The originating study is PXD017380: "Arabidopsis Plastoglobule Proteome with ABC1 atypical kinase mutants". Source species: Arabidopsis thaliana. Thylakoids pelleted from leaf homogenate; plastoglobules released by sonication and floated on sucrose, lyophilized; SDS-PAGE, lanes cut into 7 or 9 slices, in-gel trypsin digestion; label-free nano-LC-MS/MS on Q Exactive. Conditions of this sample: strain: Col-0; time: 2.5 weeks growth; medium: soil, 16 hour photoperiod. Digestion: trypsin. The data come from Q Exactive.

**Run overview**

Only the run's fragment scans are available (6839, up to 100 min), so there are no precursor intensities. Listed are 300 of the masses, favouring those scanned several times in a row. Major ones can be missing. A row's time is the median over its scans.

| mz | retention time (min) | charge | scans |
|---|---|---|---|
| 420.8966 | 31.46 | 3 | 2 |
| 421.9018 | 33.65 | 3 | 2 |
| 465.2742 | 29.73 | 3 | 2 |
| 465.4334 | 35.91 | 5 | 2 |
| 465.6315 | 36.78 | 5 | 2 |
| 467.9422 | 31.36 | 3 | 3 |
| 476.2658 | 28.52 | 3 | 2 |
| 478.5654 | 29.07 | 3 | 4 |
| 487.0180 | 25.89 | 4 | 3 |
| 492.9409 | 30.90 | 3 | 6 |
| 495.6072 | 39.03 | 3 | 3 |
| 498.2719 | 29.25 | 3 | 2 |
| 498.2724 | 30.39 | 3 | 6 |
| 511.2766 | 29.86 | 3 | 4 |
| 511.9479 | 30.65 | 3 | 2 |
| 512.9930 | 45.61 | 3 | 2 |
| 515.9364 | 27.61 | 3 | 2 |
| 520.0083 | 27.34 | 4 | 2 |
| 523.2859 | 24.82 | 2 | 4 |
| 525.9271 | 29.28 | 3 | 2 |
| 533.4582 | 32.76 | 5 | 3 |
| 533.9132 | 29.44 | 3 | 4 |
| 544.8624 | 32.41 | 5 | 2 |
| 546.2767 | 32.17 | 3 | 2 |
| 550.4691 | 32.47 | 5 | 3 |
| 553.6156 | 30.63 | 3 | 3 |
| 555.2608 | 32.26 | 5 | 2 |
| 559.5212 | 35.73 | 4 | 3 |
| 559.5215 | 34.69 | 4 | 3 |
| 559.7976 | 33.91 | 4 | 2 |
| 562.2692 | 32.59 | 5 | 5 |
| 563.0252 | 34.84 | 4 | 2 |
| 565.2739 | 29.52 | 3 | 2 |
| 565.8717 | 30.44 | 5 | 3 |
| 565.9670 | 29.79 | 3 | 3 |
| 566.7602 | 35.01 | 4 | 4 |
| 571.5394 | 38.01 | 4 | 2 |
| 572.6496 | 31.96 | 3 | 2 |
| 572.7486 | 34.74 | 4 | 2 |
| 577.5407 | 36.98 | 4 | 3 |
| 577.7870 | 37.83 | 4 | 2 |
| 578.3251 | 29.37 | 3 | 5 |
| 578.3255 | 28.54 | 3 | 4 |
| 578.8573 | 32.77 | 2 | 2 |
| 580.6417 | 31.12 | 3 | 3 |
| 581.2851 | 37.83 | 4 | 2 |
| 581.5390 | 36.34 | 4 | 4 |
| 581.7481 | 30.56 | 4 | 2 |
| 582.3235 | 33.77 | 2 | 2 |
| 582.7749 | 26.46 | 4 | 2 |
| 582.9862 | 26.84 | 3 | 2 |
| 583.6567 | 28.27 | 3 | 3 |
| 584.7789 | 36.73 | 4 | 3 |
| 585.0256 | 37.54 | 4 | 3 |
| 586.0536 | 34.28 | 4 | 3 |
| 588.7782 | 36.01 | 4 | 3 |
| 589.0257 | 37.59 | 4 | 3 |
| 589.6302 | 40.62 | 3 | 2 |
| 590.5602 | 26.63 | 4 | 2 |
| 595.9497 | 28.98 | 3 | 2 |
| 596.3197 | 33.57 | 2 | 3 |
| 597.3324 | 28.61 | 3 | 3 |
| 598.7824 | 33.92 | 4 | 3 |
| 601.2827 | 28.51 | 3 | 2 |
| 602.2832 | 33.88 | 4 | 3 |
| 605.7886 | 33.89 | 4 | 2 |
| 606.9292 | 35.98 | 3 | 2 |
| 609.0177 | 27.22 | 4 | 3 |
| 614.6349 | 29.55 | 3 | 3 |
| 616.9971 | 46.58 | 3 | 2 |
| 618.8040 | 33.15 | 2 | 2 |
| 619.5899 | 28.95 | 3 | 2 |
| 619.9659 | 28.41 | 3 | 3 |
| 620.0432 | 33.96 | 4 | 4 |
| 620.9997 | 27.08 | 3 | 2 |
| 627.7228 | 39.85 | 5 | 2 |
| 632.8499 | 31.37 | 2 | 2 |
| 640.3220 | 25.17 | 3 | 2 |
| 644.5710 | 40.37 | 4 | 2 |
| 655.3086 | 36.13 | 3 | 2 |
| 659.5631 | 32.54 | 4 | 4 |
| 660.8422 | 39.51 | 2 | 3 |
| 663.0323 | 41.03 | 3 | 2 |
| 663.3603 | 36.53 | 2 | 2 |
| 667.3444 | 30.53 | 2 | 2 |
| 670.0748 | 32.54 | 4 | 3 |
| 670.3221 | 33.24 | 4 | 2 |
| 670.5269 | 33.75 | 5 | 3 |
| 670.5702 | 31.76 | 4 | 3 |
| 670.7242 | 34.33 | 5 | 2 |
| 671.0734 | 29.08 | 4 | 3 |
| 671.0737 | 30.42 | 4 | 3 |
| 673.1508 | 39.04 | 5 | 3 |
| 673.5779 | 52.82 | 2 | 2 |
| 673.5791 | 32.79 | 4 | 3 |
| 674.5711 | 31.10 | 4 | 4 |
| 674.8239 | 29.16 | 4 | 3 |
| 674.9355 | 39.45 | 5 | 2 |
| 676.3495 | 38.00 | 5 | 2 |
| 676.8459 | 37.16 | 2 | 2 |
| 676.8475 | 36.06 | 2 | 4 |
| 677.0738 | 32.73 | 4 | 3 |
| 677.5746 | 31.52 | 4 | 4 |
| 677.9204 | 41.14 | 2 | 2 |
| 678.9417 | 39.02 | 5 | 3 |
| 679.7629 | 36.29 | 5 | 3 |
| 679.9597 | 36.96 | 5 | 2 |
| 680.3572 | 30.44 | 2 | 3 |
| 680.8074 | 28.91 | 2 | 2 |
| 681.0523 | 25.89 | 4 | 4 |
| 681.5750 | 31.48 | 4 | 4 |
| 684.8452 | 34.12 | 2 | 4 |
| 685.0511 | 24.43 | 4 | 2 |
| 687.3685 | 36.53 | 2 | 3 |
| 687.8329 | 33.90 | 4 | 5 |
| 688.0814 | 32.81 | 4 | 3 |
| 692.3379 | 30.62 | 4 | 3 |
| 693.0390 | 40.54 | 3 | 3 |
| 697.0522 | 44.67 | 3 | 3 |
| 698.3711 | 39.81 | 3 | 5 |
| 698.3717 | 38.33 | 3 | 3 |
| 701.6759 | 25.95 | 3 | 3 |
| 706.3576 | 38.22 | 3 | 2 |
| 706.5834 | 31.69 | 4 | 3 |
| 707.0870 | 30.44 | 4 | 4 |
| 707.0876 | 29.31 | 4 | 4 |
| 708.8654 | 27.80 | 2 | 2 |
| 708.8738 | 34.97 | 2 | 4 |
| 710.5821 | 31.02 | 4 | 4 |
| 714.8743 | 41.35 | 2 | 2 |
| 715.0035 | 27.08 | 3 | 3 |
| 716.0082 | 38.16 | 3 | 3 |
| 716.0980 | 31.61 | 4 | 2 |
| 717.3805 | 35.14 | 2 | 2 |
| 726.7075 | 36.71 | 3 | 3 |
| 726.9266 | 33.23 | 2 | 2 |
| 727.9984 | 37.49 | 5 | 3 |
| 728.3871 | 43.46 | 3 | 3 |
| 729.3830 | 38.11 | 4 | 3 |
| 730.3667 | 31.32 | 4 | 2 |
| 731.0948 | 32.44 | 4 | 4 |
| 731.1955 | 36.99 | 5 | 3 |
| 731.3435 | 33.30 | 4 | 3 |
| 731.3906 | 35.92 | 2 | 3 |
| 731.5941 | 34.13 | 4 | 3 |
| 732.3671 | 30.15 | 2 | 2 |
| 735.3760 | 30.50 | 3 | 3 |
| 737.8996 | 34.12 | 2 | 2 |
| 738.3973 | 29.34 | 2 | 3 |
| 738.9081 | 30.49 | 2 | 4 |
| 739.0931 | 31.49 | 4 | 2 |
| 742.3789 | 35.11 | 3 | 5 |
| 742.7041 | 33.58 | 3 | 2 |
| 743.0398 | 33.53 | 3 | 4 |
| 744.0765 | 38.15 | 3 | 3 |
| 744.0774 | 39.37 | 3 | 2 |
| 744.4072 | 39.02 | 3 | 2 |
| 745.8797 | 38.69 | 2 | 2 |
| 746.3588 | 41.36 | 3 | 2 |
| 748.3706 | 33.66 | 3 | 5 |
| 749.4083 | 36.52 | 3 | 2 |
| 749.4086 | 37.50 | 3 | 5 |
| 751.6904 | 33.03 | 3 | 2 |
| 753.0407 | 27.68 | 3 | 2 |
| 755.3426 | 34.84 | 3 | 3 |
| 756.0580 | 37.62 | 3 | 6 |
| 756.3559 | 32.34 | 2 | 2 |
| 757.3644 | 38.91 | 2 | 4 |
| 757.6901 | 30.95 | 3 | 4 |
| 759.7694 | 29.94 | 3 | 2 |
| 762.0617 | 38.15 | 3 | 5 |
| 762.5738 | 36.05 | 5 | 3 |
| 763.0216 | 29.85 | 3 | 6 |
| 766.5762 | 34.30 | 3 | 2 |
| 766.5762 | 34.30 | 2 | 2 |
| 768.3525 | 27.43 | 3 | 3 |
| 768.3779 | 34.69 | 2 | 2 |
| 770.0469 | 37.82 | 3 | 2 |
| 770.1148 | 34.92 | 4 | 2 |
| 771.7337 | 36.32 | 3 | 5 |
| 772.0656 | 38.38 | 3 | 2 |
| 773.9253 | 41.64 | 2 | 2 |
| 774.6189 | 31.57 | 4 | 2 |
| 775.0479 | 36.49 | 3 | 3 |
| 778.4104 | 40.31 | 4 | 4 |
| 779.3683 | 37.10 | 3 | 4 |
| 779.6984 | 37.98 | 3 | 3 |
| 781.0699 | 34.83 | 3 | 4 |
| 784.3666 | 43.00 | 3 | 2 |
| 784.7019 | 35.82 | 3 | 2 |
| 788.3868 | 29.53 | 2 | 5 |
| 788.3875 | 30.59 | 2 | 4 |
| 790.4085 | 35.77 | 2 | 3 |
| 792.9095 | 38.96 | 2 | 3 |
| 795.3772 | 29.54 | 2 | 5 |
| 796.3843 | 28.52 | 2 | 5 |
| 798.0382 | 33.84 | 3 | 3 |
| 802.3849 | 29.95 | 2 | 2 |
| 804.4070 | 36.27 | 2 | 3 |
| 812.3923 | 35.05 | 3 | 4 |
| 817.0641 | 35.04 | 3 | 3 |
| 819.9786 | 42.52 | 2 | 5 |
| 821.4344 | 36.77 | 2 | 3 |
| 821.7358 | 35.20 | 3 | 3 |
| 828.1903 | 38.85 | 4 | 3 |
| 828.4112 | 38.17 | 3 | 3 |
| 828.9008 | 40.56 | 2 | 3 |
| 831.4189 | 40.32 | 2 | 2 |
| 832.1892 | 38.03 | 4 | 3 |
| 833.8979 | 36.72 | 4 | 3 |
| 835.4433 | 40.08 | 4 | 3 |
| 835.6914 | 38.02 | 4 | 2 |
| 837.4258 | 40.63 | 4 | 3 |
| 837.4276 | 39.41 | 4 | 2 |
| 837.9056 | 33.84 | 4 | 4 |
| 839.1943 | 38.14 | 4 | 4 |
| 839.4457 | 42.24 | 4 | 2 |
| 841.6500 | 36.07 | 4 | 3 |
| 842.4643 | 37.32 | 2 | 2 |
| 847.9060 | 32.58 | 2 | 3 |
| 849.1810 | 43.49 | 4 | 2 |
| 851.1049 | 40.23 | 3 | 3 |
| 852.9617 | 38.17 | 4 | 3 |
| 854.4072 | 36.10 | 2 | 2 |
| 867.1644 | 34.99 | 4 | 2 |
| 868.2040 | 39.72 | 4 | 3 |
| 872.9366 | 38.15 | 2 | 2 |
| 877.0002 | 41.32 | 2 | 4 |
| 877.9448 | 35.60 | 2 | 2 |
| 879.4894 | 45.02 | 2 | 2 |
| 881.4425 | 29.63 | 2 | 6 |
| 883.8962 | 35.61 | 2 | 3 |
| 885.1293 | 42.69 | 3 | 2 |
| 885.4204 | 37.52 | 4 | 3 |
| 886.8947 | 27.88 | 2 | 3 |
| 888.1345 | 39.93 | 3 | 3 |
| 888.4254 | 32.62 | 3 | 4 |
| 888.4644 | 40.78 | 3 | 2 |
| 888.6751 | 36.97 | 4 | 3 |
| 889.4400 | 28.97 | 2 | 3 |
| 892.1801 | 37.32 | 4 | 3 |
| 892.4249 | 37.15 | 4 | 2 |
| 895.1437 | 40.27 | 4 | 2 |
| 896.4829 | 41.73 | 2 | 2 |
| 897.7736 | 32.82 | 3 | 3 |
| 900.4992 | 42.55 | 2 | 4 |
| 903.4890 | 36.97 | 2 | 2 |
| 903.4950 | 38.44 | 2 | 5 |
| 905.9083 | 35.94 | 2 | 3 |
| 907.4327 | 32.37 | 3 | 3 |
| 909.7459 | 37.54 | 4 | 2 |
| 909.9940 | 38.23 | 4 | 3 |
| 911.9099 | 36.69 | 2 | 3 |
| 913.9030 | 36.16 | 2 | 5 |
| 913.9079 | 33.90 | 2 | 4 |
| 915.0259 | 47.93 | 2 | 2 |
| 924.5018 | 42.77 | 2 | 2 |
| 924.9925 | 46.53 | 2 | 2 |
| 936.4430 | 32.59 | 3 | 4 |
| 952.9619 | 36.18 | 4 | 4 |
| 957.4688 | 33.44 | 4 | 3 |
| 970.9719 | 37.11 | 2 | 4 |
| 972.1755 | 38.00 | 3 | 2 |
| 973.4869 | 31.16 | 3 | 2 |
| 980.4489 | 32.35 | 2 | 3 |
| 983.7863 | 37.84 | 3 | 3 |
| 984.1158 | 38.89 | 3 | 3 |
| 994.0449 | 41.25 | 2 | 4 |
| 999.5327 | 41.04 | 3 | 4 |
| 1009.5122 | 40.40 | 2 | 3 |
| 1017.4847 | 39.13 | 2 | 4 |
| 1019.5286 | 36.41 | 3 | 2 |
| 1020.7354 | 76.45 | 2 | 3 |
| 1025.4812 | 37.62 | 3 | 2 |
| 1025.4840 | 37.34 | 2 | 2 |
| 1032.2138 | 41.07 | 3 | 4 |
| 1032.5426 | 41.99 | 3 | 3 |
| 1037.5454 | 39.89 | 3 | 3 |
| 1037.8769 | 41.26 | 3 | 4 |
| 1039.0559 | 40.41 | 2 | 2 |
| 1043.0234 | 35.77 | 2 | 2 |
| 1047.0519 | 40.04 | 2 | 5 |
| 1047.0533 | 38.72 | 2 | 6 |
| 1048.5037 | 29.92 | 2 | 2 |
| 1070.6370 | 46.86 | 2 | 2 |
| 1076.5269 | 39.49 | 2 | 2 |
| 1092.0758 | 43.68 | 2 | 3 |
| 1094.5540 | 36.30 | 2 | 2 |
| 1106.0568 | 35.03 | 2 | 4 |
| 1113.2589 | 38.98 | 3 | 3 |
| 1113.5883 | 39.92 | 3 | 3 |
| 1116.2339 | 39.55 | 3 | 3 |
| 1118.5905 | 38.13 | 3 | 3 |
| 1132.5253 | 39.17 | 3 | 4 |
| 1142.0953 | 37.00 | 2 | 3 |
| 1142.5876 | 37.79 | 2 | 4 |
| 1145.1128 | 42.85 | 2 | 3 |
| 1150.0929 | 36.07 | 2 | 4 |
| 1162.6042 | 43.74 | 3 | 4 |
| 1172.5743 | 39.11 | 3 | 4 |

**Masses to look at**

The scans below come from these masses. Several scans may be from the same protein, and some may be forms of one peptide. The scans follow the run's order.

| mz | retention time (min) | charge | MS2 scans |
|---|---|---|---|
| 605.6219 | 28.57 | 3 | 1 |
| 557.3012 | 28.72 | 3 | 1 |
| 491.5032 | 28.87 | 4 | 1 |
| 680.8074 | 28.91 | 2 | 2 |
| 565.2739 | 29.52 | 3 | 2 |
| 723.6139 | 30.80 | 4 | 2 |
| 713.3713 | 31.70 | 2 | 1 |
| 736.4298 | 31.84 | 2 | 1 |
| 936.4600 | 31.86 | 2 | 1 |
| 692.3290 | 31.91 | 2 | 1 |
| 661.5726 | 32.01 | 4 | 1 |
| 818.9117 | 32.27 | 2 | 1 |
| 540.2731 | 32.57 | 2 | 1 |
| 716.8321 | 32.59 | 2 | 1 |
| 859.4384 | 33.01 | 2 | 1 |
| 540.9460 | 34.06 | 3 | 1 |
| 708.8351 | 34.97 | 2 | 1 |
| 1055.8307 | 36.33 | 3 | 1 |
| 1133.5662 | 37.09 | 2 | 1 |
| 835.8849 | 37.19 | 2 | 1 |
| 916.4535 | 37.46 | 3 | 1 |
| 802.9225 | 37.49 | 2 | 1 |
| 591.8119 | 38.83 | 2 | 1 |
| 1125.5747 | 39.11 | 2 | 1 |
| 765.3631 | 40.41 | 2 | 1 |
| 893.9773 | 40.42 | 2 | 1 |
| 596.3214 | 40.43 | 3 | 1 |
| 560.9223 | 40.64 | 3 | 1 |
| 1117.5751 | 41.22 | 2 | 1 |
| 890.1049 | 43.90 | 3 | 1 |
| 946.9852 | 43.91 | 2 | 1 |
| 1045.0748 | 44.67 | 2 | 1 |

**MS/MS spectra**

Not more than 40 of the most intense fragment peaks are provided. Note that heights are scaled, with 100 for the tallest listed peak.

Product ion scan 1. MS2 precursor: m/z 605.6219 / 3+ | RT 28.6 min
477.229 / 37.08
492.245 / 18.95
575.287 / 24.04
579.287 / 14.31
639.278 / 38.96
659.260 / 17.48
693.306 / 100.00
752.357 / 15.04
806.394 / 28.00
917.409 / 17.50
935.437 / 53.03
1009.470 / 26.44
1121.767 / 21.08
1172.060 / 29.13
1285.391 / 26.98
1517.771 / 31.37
Annotated peaks: 477.229 y4 | 693.306 y6 +SE | 806.394 y7 +I | 935.437 y8 +E | 492.245 b4 | 639.278 b5 +M(+15.99) | 752.357 b6 +I | 1009.470 b8 +QE | 917.409 y8-18 | 575.287 b5-64
Shortlist:
1. KTFDM(+15.99)IQEISESENK | 0.99
Protein: Heat shock protein 90-5, chloroplastic (HSP90-5, Q9SIF2)

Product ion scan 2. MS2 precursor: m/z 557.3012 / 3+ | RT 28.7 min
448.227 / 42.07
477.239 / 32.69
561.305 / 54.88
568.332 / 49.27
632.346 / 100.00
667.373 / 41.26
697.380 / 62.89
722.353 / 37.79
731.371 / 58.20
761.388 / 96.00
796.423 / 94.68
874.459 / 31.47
Annotated peaks: 448.227 y4 | 561.305 y5 +L | 632.346 y6 +A | 761.388 y7 +E | 874.459 y8 +L | 667.373 b7 | 796.423 b8 +E
Shortlist:
1. VKPSSPAELEALM(+15.99)GPK | 0.85
2. another sequence or form | 0.15
Protein: Glycine cleavage system H protein 3, mitochondrial (GDH3, Q9LQL0)

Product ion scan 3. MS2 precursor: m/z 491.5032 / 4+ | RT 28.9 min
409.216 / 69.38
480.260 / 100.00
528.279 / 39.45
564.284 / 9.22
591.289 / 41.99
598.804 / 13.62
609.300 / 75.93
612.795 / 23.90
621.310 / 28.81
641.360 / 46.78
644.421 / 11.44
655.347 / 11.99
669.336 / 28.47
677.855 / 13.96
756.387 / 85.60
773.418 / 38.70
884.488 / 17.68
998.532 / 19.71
Annotated peaks: 409.216 y3 +FSR | 480.260 y4 +A | 609.300 y5 +E | 528.279 b4 | 641.360 b5 +I | 756.387 b6 +D | 884.488 b7 +K | 998.532 b8 +N | 564.284 b9^2+ +E | 621.310 b11^2+ +GG | 677.855 b12^2+ +L | 591.289 y5-18 | 612.795 b11-17^2+ | 669.336 b12-17^2+
Shortlist:
1. LREEIDKNEGGLEAFSR | 0.99
Protein: 1,4-alpha-glucan-branching enzyme 2-1, chloroplastic/amyloplastic (SBE2.1, O23647)

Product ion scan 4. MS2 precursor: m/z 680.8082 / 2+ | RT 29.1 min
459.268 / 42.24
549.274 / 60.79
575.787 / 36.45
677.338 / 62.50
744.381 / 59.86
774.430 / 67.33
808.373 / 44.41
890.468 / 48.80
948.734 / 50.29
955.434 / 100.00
Annotated peaks: 459.268 y5 | 677.338 y7 +AM(+15.99) | 808.373 y8 +M | 955.434 y9 +M(+15.99) | 744.381 y8-64
Shortlist:
1. IYEM(+15.99)MAM(+15.99)AVGGR | 0.85
2. another sequence or form | 0.15
Protein: Heat shock protein 90-5, chloroplastic (HSP90-5, Q9SIF2)

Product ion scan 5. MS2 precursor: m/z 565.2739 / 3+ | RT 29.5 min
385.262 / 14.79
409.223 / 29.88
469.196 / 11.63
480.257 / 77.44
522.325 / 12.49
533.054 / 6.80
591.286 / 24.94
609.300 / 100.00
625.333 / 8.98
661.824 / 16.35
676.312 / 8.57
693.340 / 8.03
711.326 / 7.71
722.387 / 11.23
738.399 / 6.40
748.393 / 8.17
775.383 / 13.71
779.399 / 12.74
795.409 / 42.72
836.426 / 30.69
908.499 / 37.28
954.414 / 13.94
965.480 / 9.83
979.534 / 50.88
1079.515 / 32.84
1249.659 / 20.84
Compared with scan 3, the neutral mass is about 269.18 Da lighter. Recurring here: that scan's y3, y4 and y5.
Annotated peaks: 409.223 y3 +FSR | 480.257 y4 +A | 609.300 y5 +E | 722.387 y6 +L | 779.399 y7 +G | 836.426 y8 +G | 965.480 y9 +E | 1079.515 y10 +N | 661.824 y12^2+ +DK | 591.286 y5-18 | 469.196 b4-18 | 711.326 b6-18 | 954.414 b9-18
Shortlist:
1. EEIDKNEGGLEAFSR | 0.99
Protein: 1,4-alpha-glucan-branching enzyme 2-1, chloroplastic/amyloplastic (SBE2.1, O23647)

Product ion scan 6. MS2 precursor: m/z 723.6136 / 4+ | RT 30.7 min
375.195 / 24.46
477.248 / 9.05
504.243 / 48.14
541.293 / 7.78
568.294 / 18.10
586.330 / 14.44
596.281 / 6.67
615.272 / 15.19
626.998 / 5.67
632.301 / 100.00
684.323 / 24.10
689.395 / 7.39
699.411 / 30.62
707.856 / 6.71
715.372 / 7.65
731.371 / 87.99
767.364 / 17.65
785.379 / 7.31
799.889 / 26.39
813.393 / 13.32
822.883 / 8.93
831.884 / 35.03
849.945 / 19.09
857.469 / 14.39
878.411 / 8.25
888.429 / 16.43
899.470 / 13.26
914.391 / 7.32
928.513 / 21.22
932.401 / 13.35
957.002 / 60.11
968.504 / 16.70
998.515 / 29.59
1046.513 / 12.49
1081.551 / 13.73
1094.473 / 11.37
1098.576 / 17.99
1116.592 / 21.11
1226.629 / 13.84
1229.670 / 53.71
Annotated peaks: 375.195 y3 +AER | 504.243 y4 +E | 632.301 y5 +Q | 731.371 y6 +V | 878.411 y7 +M(+15.99) | 1094.473 y9 +DT | 831.884 y14^2+ | 888.429 y15^2+ +L | 1046.513 y19^2+ | 586.330 b5 | 699.411 b6 +I | 857.469 b8 +TG | 928.513 b9 +A | 1116.592 b11 +ST | 1229.670 b12 +L | 849.945 b16^2+ | 899.470 b17^2+ +V | 957.002 b18^2+ +D | 615.272 y5-17 | 799.889 y14-64^2+ | 822.883 y14-18^2+ | 998.515 b10-17 | 1098.576 b11-18 | 684.323 int(PKDEVD)
Shortlist:
1. KQDITITGASTLPKDEVDTM(+15.99)VQEAER | 0.99
Protein: Heat shock 70 kDa protein 7, chloroplastic (HSP70-7, Q9LTX9)

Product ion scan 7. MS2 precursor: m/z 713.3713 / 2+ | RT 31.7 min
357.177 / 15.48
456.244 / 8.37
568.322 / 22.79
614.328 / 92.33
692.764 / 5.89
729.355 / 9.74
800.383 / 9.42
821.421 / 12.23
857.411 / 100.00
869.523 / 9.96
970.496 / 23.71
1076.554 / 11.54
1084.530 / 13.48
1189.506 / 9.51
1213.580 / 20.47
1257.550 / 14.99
Annotated peaks: 614.328 y5 | 729.355 y6 +D | 800.383 y7 +A | 857.411 y8 +G | 970.496 y9 +L | 1084.530 y10 +N | 1213.580 y11 +E | 456.244 b4 | 357.177 int(LEN)
Shortlist:
1. VLENLGADPS(+27.99)NIR | 0.85
2. another sequence or form | 0.15
Protein: Chaperone protein ClpC1, chloroplastic (CLPC1, Q9FI56) (or a close relative)

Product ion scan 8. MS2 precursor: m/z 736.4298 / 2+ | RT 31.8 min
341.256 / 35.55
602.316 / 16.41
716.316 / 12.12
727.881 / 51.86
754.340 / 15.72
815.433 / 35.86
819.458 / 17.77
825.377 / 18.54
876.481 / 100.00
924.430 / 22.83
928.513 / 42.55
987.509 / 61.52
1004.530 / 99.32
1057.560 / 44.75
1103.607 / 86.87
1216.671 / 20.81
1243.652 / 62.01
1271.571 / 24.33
Annotated peaks: 819.458 y8 | 876.481 y9 +G | 1004.530 y10 +Q | 1103.607 y11 +V | 1216.671 y12 +L | 987.509 y10-17
Shortlist:
1. IAALVQGSANSSILK | 0.90
Protein: RING-type E3 ubiquitin transferase (AT9943_LOCUS2123, A0A7G2DYQ5)

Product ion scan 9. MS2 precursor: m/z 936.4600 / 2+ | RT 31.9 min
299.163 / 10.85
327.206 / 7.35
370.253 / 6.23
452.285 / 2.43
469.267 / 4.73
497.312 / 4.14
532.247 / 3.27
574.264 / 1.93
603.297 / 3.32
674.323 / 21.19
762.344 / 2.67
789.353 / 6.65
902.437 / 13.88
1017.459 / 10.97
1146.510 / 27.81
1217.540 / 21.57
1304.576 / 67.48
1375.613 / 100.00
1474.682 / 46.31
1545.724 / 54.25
Annotated peaks: 532.247 y4 | 674.323 y6 +AA | 789.353 y7 +D | 902.437 y8 +I | 1017.459 y9 +D | 1146.510 y10 +E | 1217.540 y11 +A | 1304.576 y12 +S | 1375.613 y13 +A | 1474.682 y14 +V | 1545.724 y15 +A | 327.206 b4 | 497.312 b6 +AV
Shortlist:
1. GVAVAVASAEDIDAANNER | 0.99
Protein: Presequence protease 1, chloroplastic/mitochondrial (PREP1, Q9LJL3)

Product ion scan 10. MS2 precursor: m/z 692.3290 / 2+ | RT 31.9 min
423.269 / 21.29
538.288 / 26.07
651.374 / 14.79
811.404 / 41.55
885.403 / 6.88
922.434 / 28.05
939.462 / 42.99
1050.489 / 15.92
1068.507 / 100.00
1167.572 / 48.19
Annotated peaks: 538.288 y4 | 651.374 y5 +I | 811.404 y6 +C(+57.02) | 939.462 y7 +Q | 1068.507 y8 +E | 1167.572 y9 +V | 922.434 y7-17 | 1050.489 y8-18
Shortlist:
1. SEVEQC(+57.02)IDYLK | 0.99
Protein: Phytyl ester synthase 2, chloroplastic (PES2, Q9LW26)

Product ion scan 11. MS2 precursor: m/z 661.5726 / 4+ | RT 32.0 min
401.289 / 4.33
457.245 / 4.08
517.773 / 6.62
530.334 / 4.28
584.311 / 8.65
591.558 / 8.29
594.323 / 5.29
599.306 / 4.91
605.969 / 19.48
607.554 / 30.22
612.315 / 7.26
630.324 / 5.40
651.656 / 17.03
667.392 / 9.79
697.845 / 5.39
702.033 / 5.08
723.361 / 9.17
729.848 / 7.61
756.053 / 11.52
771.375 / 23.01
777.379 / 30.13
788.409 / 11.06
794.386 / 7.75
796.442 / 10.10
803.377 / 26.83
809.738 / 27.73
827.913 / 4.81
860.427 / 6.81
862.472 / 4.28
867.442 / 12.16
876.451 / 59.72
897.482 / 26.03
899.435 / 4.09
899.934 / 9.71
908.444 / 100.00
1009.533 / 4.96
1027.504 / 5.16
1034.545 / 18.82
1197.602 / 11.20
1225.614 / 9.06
Annotated peaks: 401.289 y3 +LLR | 530.334 y4 +E | 667.392 y5 +H | 796.442 y6 +E | 897.482 y7 +T | 1034.545 y8 +H | 517.773 y8^2+ | 1197.602 y9 +Y | 599.306 y9^2+ | 729.848 y11^2+ +NM(+15.99) | 803.377 y12^2+ +F | 908.444 y14^2+ +PI | 605.969 y14^3+ | 651.656 y15^3+ +H | 1027.504 y16^2+ +T | 777.379 y18^3+ +YL | 809.738 y19^3+ +P | 607.554 y19^4+ | 697.845 y11-64^2+ | 794.386 y12-18^2+ | 876.451 y14-64^2+ | 899.435 y14-18^2+ | 899.934 y14-17^2+ | 612.315 int(PYLTH)
Shortlist:
1. ESPYLTHPIFNM(+15.99)YHTEHELLR | 0.99
Protein: Glycine dehydrogenase (decarboxylating) 1, mitochondrial (GLDP1, Q94B78) (or a close relative)

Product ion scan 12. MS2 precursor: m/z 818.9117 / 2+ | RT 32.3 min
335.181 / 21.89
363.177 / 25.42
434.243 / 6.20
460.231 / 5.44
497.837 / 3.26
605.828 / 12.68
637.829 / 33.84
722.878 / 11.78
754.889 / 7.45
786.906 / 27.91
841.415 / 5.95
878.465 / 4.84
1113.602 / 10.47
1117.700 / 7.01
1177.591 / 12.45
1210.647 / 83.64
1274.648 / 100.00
Annotated peaks: 434.243 y3 +TWK | 1177.591 y10 | 1274.648 y11 +P | 637.829 y11^2+ | 754.889 y13^2+ +PH | 363.177 b4 | 460.231 b5 +P | 1113.602 y10-64 | 1210.647 y11-64 | 605.828 y11-64^2+ | 335.181 a4
Shortlist:
1. GAPHPPSLLM(+15.99)ADTWK | 0.90
Protein: Glycine dehydrogenase (decarboxylating) 1, mitochondrial (GLDP1, Q94B78) (or a close relative)

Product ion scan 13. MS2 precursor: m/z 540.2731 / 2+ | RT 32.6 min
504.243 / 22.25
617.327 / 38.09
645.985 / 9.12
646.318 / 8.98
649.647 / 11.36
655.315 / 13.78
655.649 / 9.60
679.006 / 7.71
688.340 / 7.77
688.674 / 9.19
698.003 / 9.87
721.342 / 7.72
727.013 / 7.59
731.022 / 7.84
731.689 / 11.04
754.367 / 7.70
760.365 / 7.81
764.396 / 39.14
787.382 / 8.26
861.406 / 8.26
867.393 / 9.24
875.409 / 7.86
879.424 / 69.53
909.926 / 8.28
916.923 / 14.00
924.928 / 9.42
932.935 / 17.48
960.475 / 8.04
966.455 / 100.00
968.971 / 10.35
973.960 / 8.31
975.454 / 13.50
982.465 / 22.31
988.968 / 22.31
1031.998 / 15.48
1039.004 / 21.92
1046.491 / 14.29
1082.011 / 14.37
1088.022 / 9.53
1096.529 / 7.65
Annotated peaks: 504.243 y4 | 617.327 y5 +L | 764.396 y6 +F | 879.424 y7 +D | 966.455 y8 +S | 861.406 y7-18
Shortlist:
1. LSDFLEEAR | 0.99
Protein: Phytyl ester synthase 2, chloroplastic (PES2, Q9LW26)

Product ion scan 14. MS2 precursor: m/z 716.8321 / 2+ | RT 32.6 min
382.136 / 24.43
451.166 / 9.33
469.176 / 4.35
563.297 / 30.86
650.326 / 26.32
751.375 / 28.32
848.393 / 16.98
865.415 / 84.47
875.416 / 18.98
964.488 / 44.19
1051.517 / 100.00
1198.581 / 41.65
Annotated peaks: 563.297 y5 | 650.326 y6 +S | 751.375 y7 +T | 865.415 y8 +N | 964.488 y9 +V | 1051.517 y10 +S | 1198.581 y11 +F | 469.176 b4 | 848.393 y8-17 | 451.166 b4-18
Shortlist:
1. M(+15.99)SFSVNTSPFSGR | 0.99
Protein: Putative elongation factor TypA-like SVR3, chloroplastic (SVR3, F4K410)

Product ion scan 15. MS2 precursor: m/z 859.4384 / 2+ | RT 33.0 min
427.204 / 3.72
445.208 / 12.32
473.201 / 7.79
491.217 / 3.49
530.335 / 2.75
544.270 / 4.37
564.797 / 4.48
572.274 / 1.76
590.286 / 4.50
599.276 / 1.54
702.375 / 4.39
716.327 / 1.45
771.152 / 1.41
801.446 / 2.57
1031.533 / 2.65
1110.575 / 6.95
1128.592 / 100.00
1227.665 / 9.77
Annotated peaks: 530.335 y5 | 702.375 y7 +GD | 801.446 y8 +V | 1031.533 y10 +TE | 1128.592 y11 +P | 564.797 y11^2+ | 1227.665 y12 +V | 491.217 b4 | 590.286 b5 +V | 1110.575 y11-18 | 473.201 b4-18 | 572.274 b5-18
Shortlist:
1. EPTYVPTEVGDINGVK | 0.90
Protein: Presequence protease 1, chloroplastic/mitochondrial (PREP1, Q9LJL3)

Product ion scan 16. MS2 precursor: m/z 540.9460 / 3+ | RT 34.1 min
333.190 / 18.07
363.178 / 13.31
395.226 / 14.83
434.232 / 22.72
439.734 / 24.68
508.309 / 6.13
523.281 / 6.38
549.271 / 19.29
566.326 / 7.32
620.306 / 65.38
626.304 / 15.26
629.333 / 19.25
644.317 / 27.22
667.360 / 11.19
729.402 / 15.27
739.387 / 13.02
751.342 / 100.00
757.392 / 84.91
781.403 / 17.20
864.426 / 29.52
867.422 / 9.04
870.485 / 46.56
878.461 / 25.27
Annotated peaks: 333.190 y2 +WK | 434.232 y3 +T | 549.271 y4 +D | 620.306 y5 +A | 751.342 y6 +M | 864.426 y7 +L | 363.178 b4 | 644.317 b7 +PPS | 757.392 b8 +L | 870.485 b9 +L | 626.304 b7-18 | 739.387 b8-18 | 729.402 a8 | 395.226 int(PPSL) | 508.309 int(PPSLL)
Shortlist:
1. GAPHPPSLLMADTWK | 0.99
Protein: Glycine dehydrogenase (decarboxylating) 1, mitochondrial (GLDP1, Q94B78) (or a close relative)

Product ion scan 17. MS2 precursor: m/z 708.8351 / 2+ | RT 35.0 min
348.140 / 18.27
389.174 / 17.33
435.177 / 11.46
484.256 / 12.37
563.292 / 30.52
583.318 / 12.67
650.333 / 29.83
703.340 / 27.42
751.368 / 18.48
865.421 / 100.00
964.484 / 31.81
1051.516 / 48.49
Against scan 14, this peptide measures about 15.99 Da lighter. The peaks in common include that scan's y5, y6, y7, y8, y9 and y10.
Annotated peaks: 563.292 y5 | 650.333 y6 +S | 751.368 y7 +T | 865.421 y8 +N | 964.484 y9 +V | 1051.516 y10 +S | 348.140 b3-18 | 435.177 b4-18
Shortlist:
1. MSFSVNTSPFSGR | 0.99
Protein: Putative elongation factor TypA-like SVR3, chloroplastic (SVR3, F4K410)

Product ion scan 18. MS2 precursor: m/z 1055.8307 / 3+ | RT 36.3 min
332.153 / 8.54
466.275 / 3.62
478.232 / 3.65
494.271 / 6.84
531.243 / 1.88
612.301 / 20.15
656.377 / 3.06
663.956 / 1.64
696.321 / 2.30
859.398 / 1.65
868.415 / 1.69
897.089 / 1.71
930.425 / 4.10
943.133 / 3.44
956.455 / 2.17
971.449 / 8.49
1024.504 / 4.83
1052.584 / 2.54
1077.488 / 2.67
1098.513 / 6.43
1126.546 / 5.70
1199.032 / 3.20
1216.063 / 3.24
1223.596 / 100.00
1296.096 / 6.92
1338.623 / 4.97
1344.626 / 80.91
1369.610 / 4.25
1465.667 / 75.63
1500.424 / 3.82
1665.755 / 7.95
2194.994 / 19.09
Annotated peaks: 656.377 y5 | 1126.546 y9 | 1223.596 y10 +P | 612.301 y10^2+ | 1338.623 y11 +D | 2194.994 y18 | 1296.096 y22^2+ | 1344.626 y23^2+ +P | 478.232 b4 | 696.321 int(PPEEDK)
Shortlist:
1. YSVQPPGEIPYNGVYYDPPEEDKYAFK | 0.90
Protein: 1,4-alpha-glucan-branching enzyme 2-1, chloroplastic/amyloplastic (SBE2.1, O23647)

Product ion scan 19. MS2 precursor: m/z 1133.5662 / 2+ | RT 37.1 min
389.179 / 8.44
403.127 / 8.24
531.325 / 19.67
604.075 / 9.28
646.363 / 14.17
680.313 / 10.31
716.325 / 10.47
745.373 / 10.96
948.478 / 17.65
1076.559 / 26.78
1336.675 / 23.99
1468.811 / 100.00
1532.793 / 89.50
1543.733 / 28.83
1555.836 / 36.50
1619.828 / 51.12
Annotated peaks: 531.325 y5 | 1076.559 y10 | 1336.675 y12 +M(+15.99)L | 1532.793 y14 +PV | 1619.828 y15 +S | 1555.836 y15-64 | 716.325 b7-18
Shortlist:
1. LLM(+15.99)DGTSPVM(+15.99)LSTLEDGTVVR | 0.90
Protein: Phytyl ester synthase 2, chloroplastic (PES2, Q9LW26)

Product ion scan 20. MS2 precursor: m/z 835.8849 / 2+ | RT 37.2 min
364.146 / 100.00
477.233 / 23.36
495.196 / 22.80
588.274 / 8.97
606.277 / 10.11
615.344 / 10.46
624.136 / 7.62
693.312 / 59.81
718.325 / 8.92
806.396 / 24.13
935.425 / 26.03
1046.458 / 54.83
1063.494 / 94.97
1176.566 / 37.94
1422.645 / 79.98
Relative to scan 1, the neutral mass is about 144.09 Da lighter. The peaks in common include that scan's y4, y6, y7 and y8. Moved by the same mass: that scan's b5 to 495.196 (b4 here).
Annotated peaks: 477.233 y4 | 606.277 y5 +E | 693.312 y6 +S | 806.396 y7 +I | 935.425 y8 +E | 1063.494 y9 +Q | 1176.566 y10 +I | 1422.645 y12 +DM | 364.146 b3 +TFD | 495.196 b4 +M | 588.274 y5-18 | 1046.458 y9-17 | 718.325 b6-18
Shortlist:
1. TFDMIQEISESENK | 0.99
Protein: Heat shock protein 90-5, chloroplastic (HSP90-5, Q9SIF2)

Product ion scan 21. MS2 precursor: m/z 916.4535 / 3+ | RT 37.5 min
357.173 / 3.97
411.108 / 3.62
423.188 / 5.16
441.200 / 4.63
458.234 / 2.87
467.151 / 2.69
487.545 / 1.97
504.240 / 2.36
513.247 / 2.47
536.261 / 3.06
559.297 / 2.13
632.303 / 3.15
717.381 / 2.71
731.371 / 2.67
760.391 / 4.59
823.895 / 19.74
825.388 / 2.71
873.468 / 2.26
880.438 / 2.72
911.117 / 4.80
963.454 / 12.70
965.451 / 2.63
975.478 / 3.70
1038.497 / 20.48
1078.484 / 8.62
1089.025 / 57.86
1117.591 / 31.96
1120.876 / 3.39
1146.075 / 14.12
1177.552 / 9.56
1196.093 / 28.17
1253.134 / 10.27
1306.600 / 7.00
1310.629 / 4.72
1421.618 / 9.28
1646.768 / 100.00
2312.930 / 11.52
Compared with scan 6, this peptide measures about 144.09 Da lighter. Shared peaks include that scan's y4, y5 and y6.
Annotated peaks: 504.240 y4 | 632.303 y5 +Q | 731.371 y6 +V | 963.454 y8 +TM | 1078.484 y9 +D | 1177.552 y10 +V | 1306.600 y11 +E | 1421.618 y12 +D | 1646.768 y14 +PK | 823.895 y14^2+ | 880.438 y15^2+ +L | 1038.497 y19^2+ | 1089.025 y20^2+ +T | 1196.093 y22^2+ +TI | 357.173 b3 +QDI | 423.188 y7-17^2+ | 965.451 y17-18^2+ | 441.200 b4-17
Shortlist:
1. QDITITGASTLPKDEVDTMVQEAER | 0.99
Protein: Heat shock 70 kDa protein 7, chloroplastic (HSP70-7, Q9LTX9)

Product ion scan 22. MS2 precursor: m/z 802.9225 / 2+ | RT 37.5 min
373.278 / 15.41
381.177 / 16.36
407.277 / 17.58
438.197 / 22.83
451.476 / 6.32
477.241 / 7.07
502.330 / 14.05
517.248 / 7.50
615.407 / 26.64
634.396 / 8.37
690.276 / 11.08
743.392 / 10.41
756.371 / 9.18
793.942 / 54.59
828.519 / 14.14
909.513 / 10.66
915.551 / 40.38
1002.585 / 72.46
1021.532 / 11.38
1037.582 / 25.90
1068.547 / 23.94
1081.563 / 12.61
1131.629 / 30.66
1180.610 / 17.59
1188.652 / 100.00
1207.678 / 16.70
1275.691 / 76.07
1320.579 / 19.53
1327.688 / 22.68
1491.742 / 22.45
Annotated peaks: 373.278 y3 +LIK | 502.330 y4 +E | 615.407 y5 +L | 828.519 y7 +NV | 915.551 y8 +S | 1002.585 y9 +S | 1131.629 y10 +E | 1188.652 y11 +G | 1275.691 y12 +S | 1491.742 y14 +DT
Shortlist:
1. LDTSGESSNVLELIK | 0.99
Protein: Phosphoglucan, water dikinase, chloroplastic (GWD3, Q6ZY51)

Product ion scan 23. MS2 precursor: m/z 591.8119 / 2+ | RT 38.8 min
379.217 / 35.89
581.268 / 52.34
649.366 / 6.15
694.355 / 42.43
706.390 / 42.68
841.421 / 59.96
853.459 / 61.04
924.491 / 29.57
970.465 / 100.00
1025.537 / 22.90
Annotated peaks: 581.268 y5 | 694.355 y6 +I | 841.421 y7 +F | 970.465 y8 +E
Shortlist:
1. VLEFISDFGR | 0.90
Protein: Stromal processing peptidase, chloroplastic (SPP, Q9FIH8)

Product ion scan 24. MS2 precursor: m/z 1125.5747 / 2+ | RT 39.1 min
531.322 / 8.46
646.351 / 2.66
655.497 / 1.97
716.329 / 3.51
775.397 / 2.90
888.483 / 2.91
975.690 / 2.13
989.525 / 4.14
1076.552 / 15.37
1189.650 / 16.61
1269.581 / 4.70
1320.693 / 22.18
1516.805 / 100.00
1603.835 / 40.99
Against scan 19, the neutral mass is about 15.98 Da lighter. The peaks in common include scan 19's y5 and y10. Shifted by that mass: that scan's y12 to 1320.693, y14 to 1516.805, y15 to 1603.835.
Annotated peaks: 531.322 y5 | 646.351 y6 +D | 775.397 y7 +E | 888.483 y8 +L | 989.525 y9 +T | 1076.552 y10 +S | 1189.650 y11 +L | 1320.693 y12 +M | 1516.805 y14 +PV | 1603.835 y15 +S | 716.329 b7-18
Shortlist:
1. LLM(+15.99)DGTSPVMLSTLEDGTVVR | 0.99
Protein: Phytyl ester synthase 2, chloroplastic (PES2, Q9LW26)

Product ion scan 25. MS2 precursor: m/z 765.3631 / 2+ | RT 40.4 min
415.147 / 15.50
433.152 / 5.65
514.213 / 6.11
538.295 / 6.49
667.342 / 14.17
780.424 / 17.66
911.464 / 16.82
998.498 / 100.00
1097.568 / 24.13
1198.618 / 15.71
Annotated peaks: 538.295 y4 | 667.342 y5 +E | 780.424 y6 +I | 911.464 y7 +M | 998.498 y8 +S | 1097.568 y9 +V | 1198.618 y10 +T | 433.152 b4 | 415.147 b4-18 | 514.213 b5-18
Shortlist:
1. SDETVSMIESYLR | 0.99
Protein: Aconitate hydratase 2, mitochondrial (ACO2, Q94A28)

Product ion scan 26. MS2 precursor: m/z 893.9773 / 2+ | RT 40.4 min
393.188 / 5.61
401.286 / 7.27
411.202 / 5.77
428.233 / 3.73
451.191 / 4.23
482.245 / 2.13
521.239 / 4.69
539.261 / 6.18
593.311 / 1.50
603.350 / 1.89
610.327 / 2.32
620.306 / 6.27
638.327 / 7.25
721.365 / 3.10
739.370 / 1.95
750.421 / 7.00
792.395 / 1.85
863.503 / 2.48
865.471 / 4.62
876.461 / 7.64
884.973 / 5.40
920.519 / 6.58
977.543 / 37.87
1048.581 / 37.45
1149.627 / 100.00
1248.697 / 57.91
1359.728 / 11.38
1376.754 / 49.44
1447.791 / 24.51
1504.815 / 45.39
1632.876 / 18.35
Annotated peaks: 401.286 y3 +ILR | 603.350 y5 +SD | 750.421 y6 +F | 863.503 y7 +I | 920.519 y8 +G | 977.543 y9 +G | 1048.581 y10 +A | 1149.627 y11 +T | 1248.697 y12 +V | 1376.754 y13 +Q | 1447.791 y14 +A | 1504.815 y15 +G | 1632.876 y17 +GA | 865.471 y18^2+ +P | 411.202 b6 | 539.261 b7 +Q | 638.327 b8 +V | 739.370 b9 +T | 1359.728 y13-17 | 393.188 b6-18 | 521.239 b7-18 | 620.306 b8-18 | 721.365 b9-18 | 792.395 b10-18 | 884.973 p-18^2+
Shortlist:
1. GPGAGAQVTAGGIFSDILR | 0.99
Protein: Bifunctional aspartokinase/homoserine dehydrogenase 1, chloroplastic (AKHSDH1, Q9SA18) (or a close relative)

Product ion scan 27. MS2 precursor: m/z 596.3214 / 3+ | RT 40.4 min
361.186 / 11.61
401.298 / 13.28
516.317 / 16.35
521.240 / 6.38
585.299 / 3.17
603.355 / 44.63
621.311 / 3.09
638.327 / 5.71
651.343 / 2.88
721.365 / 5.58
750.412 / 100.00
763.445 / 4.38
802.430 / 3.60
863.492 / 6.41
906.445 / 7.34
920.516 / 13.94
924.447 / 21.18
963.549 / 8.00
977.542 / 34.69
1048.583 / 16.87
The same neutral mass as scan 26, at another charge and at about the same time. Recurring here: that scan's b8, y5, y6, y7, y8, y9 and y10.
Annotated peaks: 516.317 y4 | 603.355 y5 +S | 750.412 y6 +F | 863.492 y7 +I | 920.516 y8 +G | 977.542 y9 +G | 1048.583 y10 +A | 638.327 b8 | 924.447 b12 | 521.240 b7-18 | 621.311 b8-17 | 721.365 b9-18 | 906.445 b12-18
Shortlist:
1. GPGAGAQVTAGGIFSDILR | 0.90
Protein: Bifunctional aspartokinase/homoserine dehydrogenase 1, chloroplastic (AKHSDH1, Q9SA18) (or a close relative)

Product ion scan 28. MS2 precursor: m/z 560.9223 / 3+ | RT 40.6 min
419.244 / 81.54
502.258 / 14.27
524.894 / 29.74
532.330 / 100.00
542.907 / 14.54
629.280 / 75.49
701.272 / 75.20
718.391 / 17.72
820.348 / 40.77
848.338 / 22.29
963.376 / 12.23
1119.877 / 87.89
Annotated peaks: 419.244 y3 +FPR | 532.330 y4 +L | 718.391 y6 +GE | 701.272 b6 | 848.338 b7 +F | 963.376 b8 +D | 820.348 a7
Shortlist:
1. VFISDDFDGELFPR + an aluminium ion in place of three protons (+23.958 Da) (site open) | 0.40
2. another sequence or form | 0.60
Protein: Heat shock protein 90-5, chloroplastic (HSP90-5, Q9SIF2) (or a close relative), if the peptide is right

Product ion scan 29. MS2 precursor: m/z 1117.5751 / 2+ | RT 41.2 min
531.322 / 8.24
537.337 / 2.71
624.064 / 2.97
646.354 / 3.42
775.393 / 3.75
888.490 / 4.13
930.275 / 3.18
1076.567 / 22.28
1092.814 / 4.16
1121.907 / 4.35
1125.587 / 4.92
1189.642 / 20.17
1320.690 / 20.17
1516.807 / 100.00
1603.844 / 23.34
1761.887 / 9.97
Relative to scan 24, the neutral mass is about 16.00 Da lighter. The peaks in common include that scan's y6, y7, y8, y10, y11, y12, y14 and y15.
Annotated peaks: 531.322 y5 | 646.354 y6 +D | 775.393 y7 +E | 888.490 y8 +L | 1076.567 y10 +ST | 1189.642 y11 +L | 1320.690 y12 +M | 1516.807 y14 +PV | 1603.844 y15 +S | 1761.887 y17 +GT
Shortlist:
1. LLMDGTSPVMLSTLEDGTVVR | 0.99
Protein: Phytyl ester synthase 2, chloroplastic (PES2, Q9LW26)

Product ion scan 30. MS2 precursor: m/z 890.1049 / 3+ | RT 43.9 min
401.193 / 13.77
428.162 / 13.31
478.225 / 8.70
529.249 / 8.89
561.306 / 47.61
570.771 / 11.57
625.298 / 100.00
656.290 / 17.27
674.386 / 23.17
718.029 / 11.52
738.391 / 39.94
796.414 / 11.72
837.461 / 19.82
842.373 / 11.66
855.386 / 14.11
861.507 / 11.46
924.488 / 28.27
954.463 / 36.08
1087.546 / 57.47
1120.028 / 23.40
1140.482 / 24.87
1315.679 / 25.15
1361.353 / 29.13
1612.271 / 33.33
Annotated peaks: 625.298 y5 | 738.391 y6 +L | 837.461 y7 +V | 924.488 y8 +S | 1087.546 y9 +Y | 561.306 y5-64 | 674.386 y6-64 | 656.290 int(PSNEEV)
Shortlist:
1. DVWPSNEEVAQVVQYSVLPSM(+15.99)FK | 0.60
2. another sequence or form | 0.40
Protein: Aconitate hydratase 2, mitochondrial (ACO2, Q94A28), if the peptide is right

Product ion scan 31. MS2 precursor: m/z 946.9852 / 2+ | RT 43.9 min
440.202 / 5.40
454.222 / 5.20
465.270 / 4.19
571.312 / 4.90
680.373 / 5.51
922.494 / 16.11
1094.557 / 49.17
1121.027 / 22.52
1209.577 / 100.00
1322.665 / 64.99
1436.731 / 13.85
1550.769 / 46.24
Annotated peaks: 680.373 y6 | 922.494 y8 +EL | 1094.557 y10 +GD | 1209.577 y11 +D | 1322.665 y12 +L | 1550.769 y14 +DL | 571.312 b6
Shortlist:
1. ATAVDLLDGDELSSFLAR | 0.90
Protein: Bifunctional aspartokinase/homoserine dehydrogenase 1, chloroplastic (AKHSDH1, Q9SA18)

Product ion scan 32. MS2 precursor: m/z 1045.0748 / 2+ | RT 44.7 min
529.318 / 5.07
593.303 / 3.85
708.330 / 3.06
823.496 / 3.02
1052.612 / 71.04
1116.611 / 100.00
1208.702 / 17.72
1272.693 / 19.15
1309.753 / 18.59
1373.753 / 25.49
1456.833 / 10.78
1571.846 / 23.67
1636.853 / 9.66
Annotated peaks: 593.303 y5 | 708.330 y6 +D | 1116.611 y10 | 1272.693 y12 +GV | 1373.753 y13 +T | 1052.612 y10-64 | 1208.702 y12-64 | 1571.846 y15-64
Shortlist:
1. VILQDFTGVPVLVDLASM(+15.99)R | 0.90
Protein: Aconitate hydratase 2, mitochondrial (ACO2, Q94A28)

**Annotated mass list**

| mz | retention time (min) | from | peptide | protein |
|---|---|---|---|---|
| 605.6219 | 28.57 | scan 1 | KTFDM(+15.99)IQEISESENK | HSP90-5 |
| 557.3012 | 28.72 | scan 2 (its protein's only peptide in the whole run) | VKPSSPAELEALM(+15.99)GPK | GDH3 (rests on one peptide) |
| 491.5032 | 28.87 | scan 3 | LREEIDKNEGGLEAFSR | SBE2.1 |
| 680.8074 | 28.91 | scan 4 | IYEM(+15.99)MAM(+15.99)AVGGR | HSP90-5 |
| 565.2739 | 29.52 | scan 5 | EEIDKNEGGLEAFSR | SBE2.1 |
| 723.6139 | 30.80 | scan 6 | KQDITITGASTLPKDEVDTM(+15.99)VQEAER | HSP70-7 |
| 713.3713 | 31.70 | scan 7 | VLENLGADPS(+27.99)NIR | CLPC1 (or a close relative) |
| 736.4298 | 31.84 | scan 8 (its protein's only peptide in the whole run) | IAALVQGSANSSILK | RING-type E3 ubiquitin transferase (A0A7G2DYQ5) (rests on one peptide) |
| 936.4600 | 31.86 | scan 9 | GVAVAVASAEDIDAANNER | PREP1 |
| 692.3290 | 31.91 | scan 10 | SEVEQC(+57.02)IDYLK | PES2 |
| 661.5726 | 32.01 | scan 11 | ESPYLTHPIFNM(+15.99)YHTEHELLR | GLDP1 (or a close relative) |
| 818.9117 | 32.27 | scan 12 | GAPHPPSLLM(+15.99)ADTWK | GLDP1 (or a close relative) |
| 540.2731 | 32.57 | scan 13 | LSDFLEEAR | PES2 |
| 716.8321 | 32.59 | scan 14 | M(+15.99)SFSVNTSPFSGR | SVR3 |
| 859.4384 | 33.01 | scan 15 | EPTYVPTEVGDINGVK | PREP1 |
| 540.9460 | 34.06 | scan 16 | GAPHPPSLLMADTWK | GLDP1 (or a close relative) |
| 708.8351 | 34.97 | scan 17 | MSFSVNTSPFSGR | SVR3 |
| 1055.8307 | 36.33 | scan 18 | YSVQPPGEIPYNGVYYDPPEEDKYAFK | SBE2.1 |
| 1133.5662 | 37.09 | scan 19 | LLM(+15.99)DGTSPVM(+15.99)LSTLEDGTVVR | PES2 |
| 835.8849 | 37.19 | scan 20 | TFDMIQEISESENK | HSP90-5 |
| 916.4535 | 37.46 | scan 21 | QDITITGASTLPKDEVDTMVQEAER | HSP70-7 |
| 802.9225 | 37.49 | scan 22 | LDTSGESSNVLELIK | GWD3 |
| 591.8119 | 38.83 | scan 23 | VLEFISDFGR | SPP |
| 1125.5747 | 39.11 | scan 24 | LLM(+15.99)DGTSPVMLSTLEDGTVVR | PES2 |
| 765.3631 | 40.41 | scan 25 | SDETVSMIESYLR | ACO2 |
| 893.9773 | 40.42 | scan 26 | GPGAGAQVTAGGIFSDILR | AKHSDH1 (or a close relative) |
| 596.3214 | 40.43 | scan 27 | GPGAGAQVTAGGIFSDILR | AKHSDH1 (or a close relative) |
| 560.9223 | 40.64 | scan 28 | VFISDDFDGELFPR with an aluminium ion in place of three protons (+23.958 Da) (unlocalised) (only a guess) | HSP90-5 (or a close relative), if the peptide is right |
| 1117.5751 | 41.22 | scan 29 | LLMDGTSPVMLSTLEDGTVVR | PES2 |
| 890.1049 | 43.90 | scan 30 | DVWPSNEEVAQVVQYSVLPSM(+15.99)FK (uncertain) | ACO2, if the peptide is right |
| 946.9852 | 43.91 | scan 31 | ATAVDLLDGDELSSFLAR | AKHSDH1 |
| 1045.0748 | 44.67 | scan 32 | VILQDFTGVPVLVDLASM(+15.99)R | ACO2 |

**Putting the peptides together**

- Scans 1, 4 and 20: 3 peptides of Heat shock protein 90-5, chloroplastic (HSP90-5, Q9SIF2). These scans cover residues 460-474 and 729-740 of its 780 residues. Scan 28 may belong here too.
- Scans 3, 5 and 18: 3 peptides of 1,4-alpha-glucan-branching enzyme 2-1, chloroplastic/amyloplastic (SBE2.1, O23647). These scans cover residues 184-200 and 290-316 of its 858 residues.
- Scans 6 and 21: 2 peptides of Heat shock 70 kDa protein 7, chloroplastic (HSP70-7, Q9LTX9). These scans cover residues 567-592 of its 718 residues.
- Scans 9 and 15: 2 peptides of Presequence protease 1, chloroplastic/mitochondrial (PREP1, Q9LJL3). These scans cover residues 633-648 and 1052-1070 of its 1080 residues.
- Scans 10, 13, 19, 24 and 29: 3 peptides of Phytyl ester synthase 2, chloroplastic (PES2, Q9LW26). These scans cover residues 87-95, 414-434 and 659-669 of its 701 residues.
- Scans 11, 12 and 16: 2 peptides of Glycine dehydrogenase (decarboxylating) 1, mitochondrial (GLDP1, Q94B78). These scans cover residues 536-556 and 970-984 of its 1037 residues. Each could also come from a close relative.
- Scans 25 and 32: 2 peptides of Aconitate hydratase 2, mitochondrial (ACO2, Q94A28). These scans cover residues 184-202 and 427-439 of its 995 residues. Scan 30 may belong here too.
- Scans 26, 27 and 31: 2 peptides of Bifunctional aspartokinase/homoserine dehydrogenase 1, chloroplastic (AKHSDH1, Q9SA18). These scans cover residues 156-173 and 884-902 of its 911 residues. 1 of the peptides could also come from a close relative.